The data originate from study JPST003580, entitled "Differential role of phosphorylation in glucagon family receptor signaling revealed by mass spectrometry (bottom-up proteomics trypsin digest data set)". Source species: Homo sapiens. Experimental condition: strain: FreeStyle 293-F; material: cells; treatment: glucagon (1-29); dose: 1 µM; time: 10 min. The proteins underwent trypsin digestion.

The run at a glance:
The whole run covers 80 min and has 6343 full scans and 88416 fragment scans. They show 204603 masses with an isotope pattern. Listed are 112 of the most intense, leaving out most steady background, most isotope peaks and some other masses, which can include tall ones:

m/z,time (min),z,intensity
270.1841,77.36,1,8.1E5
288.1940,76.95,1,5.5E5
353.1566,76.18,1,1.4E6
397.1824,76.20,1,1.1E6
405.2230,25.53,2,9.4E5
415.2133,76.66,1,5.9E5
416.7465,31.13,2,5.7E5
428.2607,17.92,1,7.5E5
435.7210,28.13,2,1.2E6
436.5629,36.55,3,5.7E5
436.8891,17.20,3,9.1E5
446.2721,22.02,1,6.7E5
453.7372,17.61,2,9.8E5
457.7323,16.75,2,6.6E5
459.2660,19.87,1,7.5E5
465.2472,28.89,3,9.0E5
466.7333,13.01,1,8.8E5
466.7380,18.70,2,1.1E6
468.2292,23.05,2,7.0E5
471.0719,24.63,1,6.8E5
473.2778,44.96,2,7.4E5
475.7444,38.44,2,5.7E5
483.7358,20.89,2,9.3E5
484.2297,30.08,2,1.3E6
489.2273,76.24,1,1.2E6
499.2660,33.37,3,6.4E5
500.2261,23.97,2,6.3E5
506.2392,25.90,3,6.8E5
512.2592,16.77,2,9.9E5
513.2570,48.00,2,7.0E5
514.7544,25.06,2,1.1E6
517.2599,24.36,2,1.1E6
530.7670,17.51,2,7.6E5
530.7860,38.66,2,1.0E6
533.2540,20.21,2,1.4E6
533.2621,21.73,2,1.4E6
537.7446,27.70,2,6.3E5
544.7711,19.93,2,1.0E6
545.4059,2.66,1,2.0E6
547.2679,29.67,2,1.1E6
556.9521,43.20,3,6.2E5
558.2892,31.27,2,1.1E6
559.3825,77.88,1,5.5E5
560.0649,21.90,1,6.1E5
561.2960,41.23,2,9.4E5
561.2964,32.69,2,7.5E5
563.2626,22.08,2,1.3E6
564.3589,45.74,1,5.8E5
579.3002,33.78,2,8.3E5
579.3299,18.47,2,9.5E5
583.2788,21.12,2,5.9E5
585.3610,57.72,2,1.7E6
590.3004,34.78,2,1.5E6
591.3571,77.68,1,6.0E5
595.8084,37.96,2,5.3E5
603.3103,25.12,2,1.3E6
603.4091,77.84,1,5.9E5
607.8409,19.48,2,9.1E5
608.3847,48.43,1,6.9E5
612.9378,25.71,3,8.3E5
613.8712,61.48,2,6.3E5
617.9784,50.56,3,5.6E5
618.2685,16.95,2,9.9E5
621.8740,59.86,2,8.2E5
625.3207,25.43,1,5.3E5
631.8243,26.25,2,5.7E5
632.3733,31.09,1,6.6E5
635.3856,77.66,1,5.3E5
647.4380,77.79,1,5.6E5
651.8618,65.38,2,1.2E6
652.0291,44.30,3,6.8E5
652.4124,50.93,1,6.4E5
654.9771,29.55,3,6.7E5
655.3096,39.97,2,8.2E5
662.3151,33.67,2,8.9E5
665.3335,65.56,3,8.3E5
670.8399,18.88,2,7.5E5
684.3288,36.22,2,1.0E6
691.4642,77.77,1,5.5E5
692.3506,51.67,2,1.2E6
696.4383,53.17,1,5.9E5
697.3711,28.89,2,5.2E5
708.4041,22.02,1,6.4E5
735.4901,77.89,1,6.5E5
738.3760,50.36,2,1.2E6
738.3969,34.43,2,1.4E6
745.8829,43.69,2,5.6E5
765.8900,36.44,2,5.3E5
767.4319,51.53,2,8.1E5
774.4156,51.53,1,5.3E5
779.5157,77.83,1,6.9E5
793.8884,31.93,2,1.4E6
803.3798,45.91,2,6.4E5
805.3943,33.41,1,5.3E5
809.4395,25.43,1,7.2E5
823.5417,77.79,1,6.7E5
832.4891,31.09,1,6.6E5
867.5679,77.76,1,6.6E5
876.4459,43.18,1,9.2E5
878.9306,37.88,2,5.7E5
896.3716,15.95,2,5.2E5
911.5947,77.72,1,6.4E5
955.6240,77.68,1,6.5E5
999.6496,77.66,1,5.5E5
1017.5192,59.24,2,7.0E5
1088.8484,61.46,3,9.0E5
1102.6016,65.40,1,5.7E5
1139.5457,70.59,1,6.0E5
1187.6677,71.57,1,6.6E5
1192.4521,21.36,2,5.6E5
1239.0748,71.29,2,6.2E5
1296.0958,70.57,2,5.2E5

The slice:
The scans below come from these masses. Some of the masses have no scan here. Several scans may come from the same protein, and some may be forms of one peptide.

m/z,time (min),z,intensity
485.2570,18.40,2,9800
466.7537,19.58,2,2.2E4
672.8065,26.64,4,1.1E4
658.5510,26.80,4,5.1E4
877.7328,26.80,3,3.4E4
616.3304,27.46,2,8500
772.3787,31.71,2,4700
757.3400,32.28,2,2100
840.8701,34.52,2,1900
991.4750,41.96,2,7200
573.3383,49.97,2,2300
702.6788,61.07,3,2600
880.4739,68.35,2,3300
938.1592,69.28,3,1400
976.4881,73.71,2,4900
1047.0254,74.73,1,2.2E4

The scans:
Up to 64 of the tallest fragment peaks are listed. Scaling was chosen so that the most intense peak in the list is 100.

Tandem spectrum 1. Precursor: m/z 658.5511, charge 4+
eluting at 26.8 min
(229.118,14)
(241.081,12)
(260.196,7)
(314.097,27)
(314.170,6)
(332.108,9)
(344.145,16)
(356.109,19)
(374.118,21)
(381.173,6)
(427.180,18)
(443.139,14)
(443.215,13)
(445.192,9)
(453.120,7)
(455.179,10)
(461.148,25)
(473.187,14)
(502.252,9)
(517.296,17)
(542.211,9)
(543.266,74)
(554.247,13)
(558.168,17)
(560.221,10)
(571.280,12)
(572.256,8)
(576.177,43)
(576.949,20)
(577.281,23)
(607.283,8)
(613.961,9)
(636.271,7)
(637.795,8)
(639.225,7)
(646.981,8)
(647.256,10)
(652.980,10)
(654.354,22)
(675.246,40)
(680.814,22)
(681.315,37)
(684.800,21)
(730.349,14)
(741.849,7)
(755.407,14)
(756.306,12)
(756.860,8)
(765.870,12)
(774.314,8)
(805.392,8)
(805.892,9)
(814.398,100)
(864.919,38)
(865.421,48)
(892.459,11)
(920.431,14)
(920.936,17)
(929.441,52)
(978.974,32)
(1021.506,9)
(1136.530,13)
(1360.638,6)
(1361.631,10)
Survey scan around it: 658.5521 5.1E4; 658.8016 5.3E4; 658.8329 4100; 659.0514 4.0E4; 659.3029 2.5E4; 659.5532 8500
Fragment annotation: 260.196 y2 +IK, 517.296 y4 +QE, 654.354 y5 +H, 755.407 y6 +T, 892.459 y7 +H, 1021.506 y8 +E, 1136.530 y9 +D, 1360.638 y11 +SH, 680.814 y11(2+), 730.349 y12(2+) +V, 765.870 y13(2+) +A, 814.398 y14(2+) +P, 543.266 y14(3+), 864.919 y15(2+) +T, 576.949 y15(3+), 929.441 y16(2+) +E, 978.974 y17(2+) +V, 652.980 y17(3+), 332.108 b3 +DSE, 461.148 b4 +E, 576.177 b5 +D, 675.246 b6 +V, 774.314 b7 +V, 502.252 y8-H2O(2+), 756.860 y13-H2O(2+), 805.392 y14-H2O(2+), 805.892 y14-NH3(2+), 920.431 y16-H2O(2+), 920.936 y16-NH3(2+), 314.097 b3-H2O, 443.139 b4-H2O, 558.168 b5-H2O, 756.306 b7-H2O, 647.256 a6, 229.118 internal VE, 314.170 internal DVV, 344.145 internal EDV, 356.109 internal EED-H2O, 374.118 internal EED, 443.215 internal EDVV, 473.187 internal EEDV, 607.283 internal PAVSHD, 577.281 y15(3+)+i, 681.315 y11(2+)+i, 865.421 y15(2+)+i, 1361.631 y11+i
Best candidate: DSEEDVVETPAVSHDEHTHQEIK (confidence 99%)
Source protein: Lipoamide acyltransferase component of branched-chain alpha-keto acid dehydrogenase complex, mitochondrial (DBT, P11182)

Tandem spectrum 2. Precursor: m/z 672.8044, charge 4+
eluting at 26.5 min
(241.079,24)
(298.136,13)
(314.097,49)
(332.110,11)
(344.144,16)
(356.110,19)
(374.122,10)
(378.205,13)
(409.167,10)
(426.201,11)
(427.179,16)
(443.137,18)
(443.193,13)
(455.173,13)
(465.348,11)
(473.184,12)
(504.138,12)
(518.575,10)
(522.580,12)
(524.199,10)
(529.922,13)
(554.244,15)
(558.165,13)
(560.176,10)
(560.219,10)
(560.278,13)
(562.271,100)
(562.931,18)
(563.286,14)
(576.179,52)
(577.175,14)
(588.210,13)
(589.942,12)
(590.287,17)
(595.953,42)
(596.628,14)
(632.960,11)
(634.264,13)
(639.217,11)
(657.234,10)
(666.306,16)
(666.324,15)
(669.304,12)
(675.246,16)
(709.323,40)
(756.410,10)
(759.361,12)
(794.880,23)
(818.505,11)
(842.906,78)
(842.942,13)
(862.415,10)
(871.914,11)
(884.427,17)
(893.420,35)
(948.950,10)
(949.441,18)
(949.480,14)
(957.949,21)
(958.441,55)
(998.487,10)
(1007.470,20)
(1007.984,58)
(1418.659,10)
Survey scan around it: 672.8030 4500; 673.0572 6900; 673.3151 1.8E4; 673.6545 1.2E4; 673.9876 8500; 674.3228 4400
Fragment annotation: 378.205 y6(2+), 949.480 y7 +H(cam), 709.323 y11(2+), 529.922 y13(3+) +AV, 842.906 y14(2+) +P, 562.271 y14(3+), 893.420 y15(2+) +T, 595.953 y15(3+), 957.949 y16(2+) +E, 1007.470 y17(2+) +V, 332.110 b3 +DSE, 576.179 b5 +ED, 675.246 b6 +V, 884.427 y15-H2O(2+), 948.950 y16-H2O(2+), 949.441 y16-NH3(2+), 998.487 y17-H2O(2+), 314.097 b3-H2O, 443.137 b4-H2O, 558.165 b5-H2O, 657.234 b6-H2O, 344.144 internal EDV, 473.184 internal EEDV
Best candidate: DSEEDVVETPAVSHDEH(cam)THQEIK (confidence 25%) or DSEEDVVETPAVSHDEHTH(cam)QEIK (confidence 10%) or something unlisted (confidence 65%)
Source protein: Lipoamide acyltransferase component of branched-chain alpha-keto acid dehydrogenase complex, mitochondrial (DBT, P11182), if the peptide is right

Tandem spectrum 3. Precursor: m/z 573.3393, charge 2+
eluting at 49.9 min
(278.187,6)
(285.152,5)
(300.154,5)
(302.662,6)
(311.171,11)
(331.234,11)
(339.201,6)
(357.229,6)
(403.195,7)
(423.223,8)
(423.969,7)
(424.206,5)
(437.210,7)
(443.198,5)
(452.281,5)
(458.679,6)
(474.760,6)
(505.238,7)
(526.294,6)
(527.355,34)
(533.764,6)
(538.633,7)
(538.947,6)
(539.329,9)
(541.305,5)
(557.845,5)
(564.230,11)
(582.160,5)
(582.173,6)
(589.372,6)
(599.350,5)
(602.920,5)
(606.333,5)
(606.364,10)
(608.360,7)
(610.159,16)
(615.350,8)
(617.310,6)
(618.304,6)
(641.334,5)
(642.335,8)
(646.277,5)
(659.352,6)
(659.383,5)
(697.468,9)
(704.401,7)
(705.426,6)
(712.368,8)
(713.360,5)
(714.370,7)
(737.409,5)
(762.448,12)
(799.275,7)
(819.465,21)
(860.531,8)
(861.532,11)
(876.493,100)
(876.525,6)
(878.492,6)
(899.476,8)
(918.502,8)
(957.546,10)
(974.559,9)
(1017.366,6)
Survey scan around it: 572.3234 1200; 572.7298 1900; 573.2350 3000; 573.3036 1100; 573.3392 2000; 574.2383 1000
Fragment annotation: 331.234 y3 +AIK, 606.364 y5 +FQ, 705.426 y6 +V, 762.448 y7 +G, 819.465 y8 +G, 876.493 y9 +G
Best candidate: GVIGGGVFQAIK (confidence 99%)
Source protein: Mitochondrial import inner membrane translocase subunit Tim17-B (TIMM17B, O60830)

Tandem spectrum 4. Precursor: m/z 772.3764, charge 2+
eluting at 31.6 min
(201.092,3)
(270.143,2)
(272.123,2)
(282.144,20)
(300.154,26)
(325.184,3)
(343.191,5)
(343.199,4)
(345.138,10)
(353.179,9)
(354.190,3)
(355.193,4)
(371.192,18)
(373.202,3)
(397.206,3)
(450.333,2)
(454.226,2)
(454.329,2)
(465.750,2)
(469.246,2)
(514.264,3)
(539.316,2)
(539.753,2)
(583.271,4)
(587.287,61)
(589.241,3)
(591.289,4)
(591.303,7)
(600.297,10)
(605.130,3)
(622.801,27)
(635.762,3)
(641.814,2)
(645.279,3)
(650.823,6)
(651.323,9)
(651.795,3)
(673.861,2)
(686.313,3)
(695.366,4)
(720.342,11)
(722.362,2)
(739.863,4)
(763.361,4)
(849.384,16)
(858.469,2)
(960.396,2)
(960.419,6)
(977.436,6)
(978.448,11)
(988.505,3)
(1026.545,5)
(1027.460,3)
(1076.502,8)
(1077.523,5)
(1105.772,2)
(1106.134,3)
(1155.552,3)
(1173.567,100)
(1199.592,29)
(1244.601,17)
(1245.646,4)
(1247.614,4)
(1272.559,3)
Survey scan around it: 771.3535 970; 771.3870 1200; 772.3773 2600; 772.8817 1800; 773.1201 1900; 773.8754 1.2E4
Fragment annotation: 591.303 y5, 720.342 y6 +E, 849.384 y7 +E, 977.436 y8 +Q, 1076.502 y9 +V, 1173.567 y10 +P, 587.287 y10(2+), 1244.601 y11 +A, 622.801 y11(2+), 300.154 b3 +EAV, 371.192 b4 +A, 695.366 b7 +PVQ, 960.419 y8-NH3, 1155.552 y10-H2O, 282.144 b3-H2O, 353.179 b4-H2O, 343.199 a4, 763.361 precursor-H2O(2+), 325.184 internal PVQ, 583.271 internal PVQEE
Best candidate: EAVAPVQEESDLEK (confidence 99%)
Source protein: Cytoplasmic dynein 1 intermediate chain 2 (DYNC1I2, Q13409)

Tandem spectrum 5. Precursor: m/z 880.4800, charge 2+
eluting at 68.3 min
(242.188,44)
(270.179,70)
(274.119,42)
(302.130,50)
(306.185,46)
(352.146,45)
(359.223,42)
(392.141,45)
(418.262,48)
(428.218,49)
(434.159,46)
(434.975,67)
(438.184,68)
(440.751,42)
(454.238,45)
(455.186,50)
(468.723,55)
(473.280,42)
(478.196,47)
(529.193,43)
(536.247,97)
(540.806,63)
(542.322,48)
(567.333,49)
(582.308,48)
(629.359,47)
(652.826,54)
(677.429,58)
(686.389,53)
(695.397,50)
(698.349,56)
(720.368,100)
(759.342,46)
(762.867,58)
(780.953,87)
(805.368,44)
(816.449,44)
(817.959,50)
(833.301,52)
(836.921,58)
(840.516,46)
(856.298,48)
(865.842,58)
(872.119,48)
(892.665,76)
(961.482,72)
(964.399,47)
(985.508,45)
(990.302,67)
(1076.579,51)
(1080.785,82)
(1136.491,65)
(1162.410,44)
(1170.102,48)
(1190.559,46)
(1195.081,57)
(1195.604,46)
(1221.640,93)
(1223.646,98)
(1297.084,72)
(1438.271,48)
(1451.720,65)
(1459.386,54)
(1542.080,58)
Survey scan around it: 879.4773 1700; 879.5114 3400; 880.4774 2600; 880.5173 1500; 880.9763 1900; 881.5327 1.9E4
Fragment annotation: 418.262 y4, 961.482 y9, 1221.640 y11 +FI, 816.449 y15(2+), 686.389 b6
Best candidate: (cam)-APSIIFIDELDAIGTK (confidence 35%) or something unlisted (confidence 65%)
Source protein: 26S proteasome regulatory subunit 6A (PSMC3, P17980), if the peptide is right

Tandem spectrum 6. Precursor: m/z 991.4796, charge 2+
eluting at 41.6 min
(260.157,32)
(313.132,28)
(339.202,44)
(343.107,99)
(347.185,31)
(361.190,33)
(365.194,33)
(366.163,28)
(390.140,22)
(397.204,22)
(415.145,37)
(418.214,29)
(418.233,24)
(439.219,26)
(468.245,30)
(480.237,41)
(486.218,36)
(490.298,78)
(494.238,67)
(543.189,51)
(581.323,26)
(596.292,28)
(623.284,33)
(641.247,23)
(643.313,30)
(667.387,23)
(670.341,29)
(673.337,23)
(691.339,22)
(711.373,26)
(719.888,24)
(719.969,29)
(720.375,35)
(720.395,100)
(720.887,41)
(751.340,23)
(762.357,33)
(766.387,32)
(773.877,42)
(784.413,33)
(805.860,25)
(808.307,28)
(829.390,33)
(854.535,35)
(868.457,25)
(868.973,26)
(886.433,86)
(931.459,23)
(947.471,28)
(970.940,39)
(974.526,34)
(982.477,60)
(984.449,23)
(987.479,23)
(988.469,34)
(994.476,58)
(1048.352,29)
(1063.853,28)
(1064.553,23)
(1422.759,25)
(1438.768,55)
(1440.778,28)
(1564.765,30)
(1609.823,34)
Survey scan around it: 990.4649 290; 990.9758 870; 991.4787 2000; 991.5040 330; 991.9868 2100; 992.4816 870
Fragment annotation: 418.233 y4, 365.194 b3 +HVQ, 494.238 b4 +E, 623.284 b5 +E, 751.340 b6 +Q, 1564.765 b13, 347.185 b3-H2O, 773.877 b13-H2O(2+), 982.477 precursor-H2O(2+)
Best candidate: HVQEEQIEVEETIEAAK (confidence 50%) or something unlisted (confidence 50%)
Source protein: Neurofilament light polypeptide (NEFL, P07196), if the peptide is right

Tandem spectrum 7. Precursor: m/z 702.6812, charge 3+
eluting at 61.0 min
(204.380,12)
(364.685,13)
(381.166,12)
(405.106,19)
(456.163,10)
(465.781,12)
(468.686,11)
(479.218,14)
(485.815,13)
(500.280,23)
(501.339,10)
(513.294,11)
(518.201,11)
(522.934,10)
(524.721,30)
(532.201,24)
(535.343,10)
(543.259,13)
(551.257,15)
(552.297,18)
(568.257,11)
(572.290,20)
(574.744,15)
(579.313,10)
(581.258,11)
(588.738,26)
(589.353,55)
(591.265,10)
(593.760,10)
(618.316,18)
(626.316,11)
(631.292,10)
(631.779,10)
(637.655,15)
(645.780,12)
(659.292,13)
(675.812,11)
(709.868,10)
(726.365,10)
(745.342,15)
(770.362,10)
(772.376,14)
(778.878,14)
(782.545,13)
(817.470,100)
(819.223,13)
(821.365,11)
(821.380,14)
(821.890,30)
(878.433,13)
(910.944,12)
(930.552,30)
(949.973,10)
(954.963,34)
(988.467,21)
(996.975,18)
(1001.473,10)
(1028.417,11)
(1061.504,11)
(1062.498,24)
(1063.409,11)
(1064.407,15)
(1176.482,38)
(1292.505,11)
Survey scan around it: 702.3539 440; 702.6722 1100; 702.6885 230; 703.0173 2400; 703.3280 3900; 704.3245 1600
Fragment annotation: 589.353 y5, 817.470 y7 +DL, 930.552 y8 +I, 465.781 y8(2+), 996.975 y16(2+), 552.297 b4, 772.376 b6 +GY, 1176.482 b9 +C(cam)DE, 588.738 b9(2+), 988.467 y16-NH3(2+), 405.106 internal C(cam)DE, 659.292 internal PH(cam)FGY
Best candidate: IPH(cam)FGYC(cam)DEIDLTELVK (confidence 30%) or (cam)-IPHFGYC(cam)DEIDLTELVK (confidence 5%) or something unlisted (confidence 65%)
Source protein: Lipoamide acyltransferase component of branched-chain alpha-keto acid dehydrogenase complex, mitochondrial (DBT, P11182), if the peptide is right

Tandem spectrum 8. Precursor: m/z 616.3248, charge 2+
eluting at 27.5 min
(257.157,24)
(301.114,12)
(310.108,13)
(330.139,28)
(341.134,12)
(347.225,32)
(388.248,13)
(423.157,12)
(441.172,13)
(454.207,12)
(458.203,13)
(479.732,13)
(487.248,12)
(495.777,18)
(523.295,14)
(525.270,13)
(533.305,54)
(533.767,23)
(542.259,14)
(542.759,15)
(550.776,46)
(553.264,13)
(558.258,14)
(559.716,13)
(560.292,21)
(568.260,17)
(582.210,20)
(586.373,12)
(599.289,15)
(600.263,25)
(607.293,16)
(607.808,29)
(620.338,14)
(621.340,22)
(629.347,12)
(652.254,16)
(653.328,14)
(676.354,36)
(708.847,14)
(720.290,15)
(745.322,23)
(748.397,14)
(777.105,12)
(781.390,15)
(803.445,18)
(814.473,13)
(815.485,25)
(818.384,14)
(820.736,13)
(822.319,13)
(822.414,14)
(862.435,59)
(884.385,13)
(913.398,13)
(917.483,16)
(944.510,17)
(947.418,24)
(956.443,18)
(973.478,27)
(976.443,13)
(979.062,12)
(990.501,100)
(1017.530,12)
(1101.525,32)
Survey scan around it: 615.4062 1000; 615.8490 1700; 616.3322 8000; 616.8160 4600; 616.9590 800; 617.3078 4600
Fragment annotation: 347.225 y3 +TVK, 533.305 y4 +W, 620.338 y5 +S, 748.397 y6 +Q, 862.435 y7 +N, 990.501 y8 +Q, 973.478 y8-NH3, 1101.525 y9-NH3, 550.776 y9-H2O(2+), 607.808 precursor-NH3(2+), 330.139 internal NQS
Best candidate: LQQNQSWTVK (confidence 99%)
Source protein: F-box only protein 50 (NCCRP1, Q6ZVX7)

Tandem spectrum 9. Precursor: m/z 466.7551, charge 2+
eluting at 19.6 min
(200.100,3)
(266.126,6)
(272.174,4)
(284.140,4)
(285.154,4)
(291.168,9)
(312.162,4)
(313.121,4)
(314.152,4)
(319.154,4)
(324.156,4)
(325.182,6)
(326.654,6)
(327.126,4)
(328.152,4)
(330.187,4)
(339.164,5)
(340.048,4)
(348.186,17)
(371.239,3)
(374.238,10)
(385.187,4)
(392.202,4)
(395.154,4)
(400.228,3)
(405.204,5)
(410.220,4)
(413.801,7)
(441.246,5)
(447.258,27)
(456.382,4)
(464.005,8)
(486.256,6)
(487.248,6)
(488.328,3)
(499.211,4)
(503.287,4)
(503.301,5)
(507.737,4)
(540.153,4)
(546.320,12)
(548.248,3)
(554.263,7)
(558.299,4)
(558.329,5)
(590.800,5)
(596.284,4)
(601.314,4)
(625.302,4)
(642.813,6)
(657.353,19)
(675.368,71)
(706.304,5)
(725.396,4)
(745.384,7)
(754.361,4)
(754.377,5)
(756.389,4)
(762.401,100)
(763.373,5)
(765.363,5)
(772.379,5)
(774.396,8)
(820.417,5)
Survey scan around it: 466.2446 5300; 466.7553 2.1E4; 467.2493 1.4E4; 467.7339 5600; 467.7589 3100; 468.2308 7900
Fragment annotation: 291.168 y3 +SGK, 348.186 y4 +G, 447.258 y5 +V, 546.320 y6 +V, 675.368 y7 +E, 762.401 y8 +S, 486.256 b4, 657.353 y7-H2O, 745.384 y8-NH3
Best candidate: (cam)-LSEVVGSGK (confidence 70%) or something unlisted (confidence 30%)
Source protein: Lipoamide acyltransferase component of branched-chain alpha-keto acid dehydrogenase complex, mitochondrial (DBT, P11182), if the peptide is right

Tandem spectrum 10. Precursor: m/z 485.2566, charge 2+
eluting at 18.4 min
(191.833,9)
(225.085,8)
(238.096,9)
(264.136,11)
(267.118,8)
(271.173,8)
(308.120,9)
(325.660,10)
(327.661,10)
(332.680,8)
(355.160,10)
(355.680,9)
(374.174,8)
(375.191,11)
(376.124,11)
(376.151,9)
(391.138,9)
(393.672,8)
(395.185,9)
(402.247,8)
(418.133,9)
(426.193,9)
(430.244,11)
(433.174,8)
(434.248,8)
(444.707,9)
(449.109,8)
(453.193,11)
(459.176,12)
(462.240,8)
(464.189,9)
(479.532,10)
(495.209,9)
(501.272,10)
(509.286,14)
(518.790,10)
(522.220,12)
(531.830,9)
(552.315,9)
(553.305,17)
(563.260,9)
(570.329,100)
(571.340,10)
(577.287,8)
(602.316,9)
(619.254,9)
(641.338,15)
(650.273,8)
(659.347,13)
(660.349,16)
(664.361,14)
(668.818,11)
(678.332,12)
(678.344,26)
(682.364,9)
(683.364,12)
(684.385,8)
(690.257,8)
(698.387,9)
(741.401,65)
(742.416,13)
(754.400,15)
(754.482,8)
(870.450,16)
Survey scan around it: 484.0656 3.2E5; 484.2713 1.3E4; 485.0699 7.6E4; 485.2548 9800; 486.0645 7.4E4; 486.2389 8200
Fragment annotation: 402.247 y3 +LNR, 570.329 y5 +PA, 684.385 y6 +N, 741.401 y7 +G, 870.450 y8 +E, 553.305 y5-NH3
Best candidate: VEGNPALNR (confidence 99%)
Source protein: Cytoplasmic dynein 1 intermediate chain 2 (DYNC1I2, Q13409)

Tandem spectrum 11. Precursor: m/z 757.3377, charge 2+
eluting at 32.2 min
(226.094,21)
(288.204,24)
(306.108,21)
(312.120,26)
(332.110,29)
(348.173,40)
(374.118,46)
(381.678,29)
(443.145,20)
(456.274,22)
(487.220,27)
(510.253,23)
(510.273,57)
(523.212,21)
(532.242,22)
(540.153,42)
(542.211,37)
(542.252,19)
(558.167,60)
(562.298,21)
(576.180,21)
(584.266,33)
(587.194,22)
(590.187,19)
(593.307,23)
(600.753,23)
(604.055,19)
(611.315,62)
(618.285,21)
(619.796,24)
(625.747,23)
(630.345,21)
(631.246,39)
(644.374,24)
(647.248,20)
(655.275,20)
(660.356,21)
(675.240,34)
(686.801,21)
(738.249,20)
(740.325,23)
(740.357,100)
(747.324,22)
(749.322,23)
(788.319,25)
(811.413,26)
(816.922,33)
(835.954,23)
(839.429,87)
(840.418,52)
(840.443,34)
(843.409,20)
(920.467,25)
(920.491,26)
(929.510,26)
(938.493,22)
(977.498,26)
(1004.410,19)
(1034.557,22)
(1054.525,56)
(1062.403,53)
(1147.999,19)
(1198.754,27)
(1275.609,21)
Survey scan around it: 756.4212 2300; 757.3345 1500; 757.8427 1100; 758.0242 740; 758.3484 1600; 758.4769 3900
Relative to scan 1, this peptide measures about 1117.51 Da lighter. Shared peaks include that scan's b3, b5 and b6.
Fragment annotation: 510.273 y5, 611.315 y6 +T, 740.357 y7 +E, 839.429 y8 +V, 938.493 y9 +V, 332.110 b3 +DSE, 576.180 b5 +ED, 675.240 b6 +V, 1004.410 b9 +VET, 593.307 y6-H2O, 920.491 y9-H2O, 443.145 b4-H2O, 558.167 b5-H2O, 374.118 internal EED
Best candidate: DSEEDVVETPAVSH (confidence 90%)
Source protein: Lipoamide acyltransferase component of branched-chain alpha-keto acid dehydrogenase complex, mitochondrial (DBT, P11182)

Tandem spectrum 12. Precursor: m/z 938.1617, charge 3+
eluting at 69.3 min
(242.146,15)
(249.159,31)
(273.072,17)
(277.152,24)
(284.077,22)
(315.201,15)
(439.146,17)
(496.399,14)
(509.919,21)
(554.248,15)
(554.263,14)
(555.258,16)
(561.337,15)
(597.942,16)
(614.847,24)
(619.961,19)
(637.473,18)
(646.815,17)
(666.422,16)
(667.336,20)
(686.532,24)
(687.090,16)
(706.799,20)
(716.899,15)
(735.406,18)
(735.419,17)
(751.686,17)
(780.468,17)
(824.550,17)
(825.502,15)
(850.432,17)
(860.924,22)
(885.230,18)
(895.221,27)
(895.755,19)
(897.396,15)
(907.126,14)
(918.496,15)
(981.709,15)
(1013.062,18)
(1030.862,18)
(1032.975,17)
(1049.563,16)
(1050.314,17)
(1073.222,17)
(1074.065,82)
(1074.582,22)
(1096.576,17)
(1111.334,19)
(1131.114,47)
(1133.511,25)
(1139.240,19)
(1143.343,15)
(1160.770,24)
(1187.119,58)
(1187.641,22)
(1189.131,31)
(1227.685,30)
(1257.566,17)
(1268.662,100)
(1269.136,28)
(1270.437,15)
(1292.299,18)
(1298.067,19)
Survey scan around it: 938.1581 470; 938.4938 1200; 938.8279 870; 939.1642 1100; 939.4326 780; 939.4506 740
Fragment annotation: 1074.582 y9, 1187.641 y10 +L, 735.419 y13(2+) +GKP, 1187.119 y21(2+), 1268.662 y22(2+) +Y, 277.152 b2 +LY, 554.263 b4 +YN, 667.336 b5 +L, 897.396 b7 +DD, 249.159 a2
Best candidate: LYYNLDDIAYVGKPLVDIETE(cam)ALK (confidence 10%) or LYYNLDDIAYVGKPLVDIE(cam)TEALK (confidence 10%) or LYYNLDDIAYVGKPLVD(cam)IETEALK (confidence 10%) or LYYNLDDIAYVGK(cam)PLVDIETEALK (confidence 5%) or something unlisted (confidence 65%)
Source protein: Lipoamide acyltransferase component of branched-chain alpha-keto acid dehydrogenase complex, mitochondrial (DBT, P11182), if the peptide is right

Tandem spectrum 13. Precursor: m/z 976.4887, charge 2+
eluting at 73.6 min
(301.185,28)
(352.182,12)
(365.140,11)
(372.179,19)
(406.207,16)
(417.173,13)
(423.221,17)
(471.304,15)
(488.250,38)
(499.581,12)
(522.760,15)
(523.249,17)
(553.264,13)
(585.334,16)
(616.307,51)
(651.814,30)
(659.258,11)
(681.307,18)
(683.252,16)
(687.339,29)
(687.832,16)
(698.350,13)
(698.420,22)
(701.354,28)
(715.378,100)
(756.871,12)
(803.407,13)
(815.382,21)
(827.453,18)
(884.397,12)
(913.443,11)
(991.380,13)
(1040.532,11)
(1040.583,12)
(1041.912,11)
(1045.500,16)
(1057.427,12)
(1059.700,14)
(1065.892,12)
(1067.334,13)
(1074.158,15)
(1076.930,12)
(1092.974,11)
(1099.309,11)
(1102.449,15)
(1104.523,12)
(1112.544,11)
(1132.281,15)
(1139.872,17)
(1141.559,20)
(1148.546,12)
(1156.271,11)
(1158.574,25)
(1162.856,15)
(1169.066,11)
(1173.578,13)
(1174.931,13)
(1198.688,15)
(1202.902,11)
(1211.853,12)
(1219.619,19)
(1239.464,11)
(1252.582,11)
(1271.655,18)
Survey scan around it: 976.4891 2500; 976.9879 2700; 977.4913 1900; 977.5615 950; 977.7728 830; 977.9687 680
Fragment annotation: 352.182 y3 +FSV, 423.221 y4 +A, 681.307 y6 +EE, 616.307 b5, 715.378 b6 +V, 1045.500 b9 +SNE, 1158.574 b10 +L, 1271.655 b11 +L, 698.350 b6-NH3, 1141.559 b10-NH3, 488.250 internal PQYV
Best candidate: NLPQYVSNELLEEAFSV (confidence 90%)
Source protein: Non-POU domain-containing octamer-binding protein (NONO, Q15233)

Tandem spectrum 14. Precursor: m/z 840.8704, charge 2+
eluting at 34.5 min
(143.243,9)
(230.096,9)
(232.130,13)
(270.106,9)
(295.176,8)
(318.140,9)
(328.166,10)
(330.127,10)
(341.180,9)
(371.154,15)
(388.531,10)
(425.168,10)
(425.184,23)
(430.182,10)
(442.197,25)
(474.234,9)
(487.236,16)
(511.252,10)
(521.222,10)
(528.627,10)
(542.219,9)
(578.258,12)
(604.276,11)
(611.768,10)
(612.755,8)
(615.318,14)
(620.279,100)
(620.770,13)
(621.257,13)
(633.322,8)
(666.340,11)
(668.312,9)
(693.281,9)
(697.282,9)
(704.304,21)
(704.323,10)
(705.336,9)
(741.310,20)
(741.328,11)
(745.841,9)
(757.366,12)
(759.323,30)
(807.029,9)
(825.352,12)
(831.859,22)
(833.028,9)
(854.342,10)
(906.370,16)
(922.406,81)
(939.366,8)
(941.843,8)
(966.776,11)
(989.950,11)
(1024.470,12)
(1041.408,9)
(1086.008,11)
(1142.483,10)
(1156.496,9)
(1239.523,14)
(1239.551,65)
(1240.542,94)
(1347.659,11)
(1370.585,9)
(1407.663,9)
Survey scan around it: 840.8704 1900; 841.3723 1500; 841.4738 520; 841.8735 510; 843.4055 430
Fragment annotation: 825.352 y6, 922.406 y7 +P, 1142.483 y9 +GY, 1239.551 y10 +P, 620.279 y10(2+), 704.323 y12(2+) +PA, 371.154 b4, 442.197 b5 +A, 759.323 b8 +PGY, 611.768 y10-NH3(2+), 745.841 y13-H2O(2+), 578.258 b7-H2O, 741.328 b8-H2O, 831.859 precursor-H2O(2+), 604.276 internal PSYQQ
Best candidate: DGTPAPGYPSYQQYH (confidence 90%)
Source protein: Mitochondrial import inner membrane translocase subunit Tim17-B (TIMM17B, O60830)

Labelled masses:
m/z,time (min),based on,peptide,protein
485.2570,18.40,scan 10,VEGNPALNR,DYNC1I2
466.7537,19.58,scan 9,(cam)-LSEVVGSGK (uncertain),"DBT, if the peptide is right"
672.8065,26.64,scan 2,DSEEDVVETPAVSHDEH(cam)THQEIK (only a guess),"DBT, if the peptide is right"
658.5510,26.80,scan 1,DSEEDVVETPAVSHDEHTHQEIK,DBT
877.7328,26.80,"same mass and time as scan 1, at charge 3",DSEEDVVETPAVSHDEHTHQEIK,DBT
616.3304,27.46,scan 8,LQQNQSWTVK,NCCRP1
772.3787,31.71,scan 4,EAVAPVQEESDLEK,DYNC1I2
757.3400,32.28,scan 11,DSEEDVVETPAVSH,DBT
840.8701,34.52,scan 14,DGTPAPGYPSYQQYH,TIMM17B
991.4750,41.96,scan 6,HVQEEQIEVEETIEAAK (uncertain),"NEFL, if the peptide is right"
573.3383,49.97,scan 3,GVIGGGVFQAIK,TIMM17B
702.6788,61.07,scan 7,IPH(cam)FGYC(cam)DEIDLTELVK (only a guess),"DBT, if the peptide is right"
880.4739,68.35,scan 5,(cam)-APSIIFIDELDAIGTK (only a guess),"PSMC3, if the peptide is right"
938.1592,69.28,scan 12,LYYNLDDIAYVGKPLVDIETE(cam)ALK (only a guess),"DBT, if the peptide is right"
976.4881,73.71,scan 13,NLPQYVSNELLEEAFSV,NONO
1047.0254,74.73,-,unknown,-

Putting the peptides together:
- Scans 1 and 11: 2 peptides of Lipoamide acyltransferase component of branched-chain alpha-keto acid dehydrogenase complex, mitochondrial (DBT, P11182). These scans cover residues 145-167 of its 482 residues. Scans 2, 7, 9 and 12 may belong here too.
- Scans 3 and 14: 2 peptides of Mitochondrial import inner membrane translocase subunit Tim17-B (TIMM17B, O60830). These scans cover residues 24-35 and 158-172 of its 172 residues.
- Scans 4 and 10: 2 peptides of Cytoplasmic dynein 1 intermediate chain 2 (DYNC1I2, Q13409). These scans cover residues 42-55 and 567-575 of its 638 residues.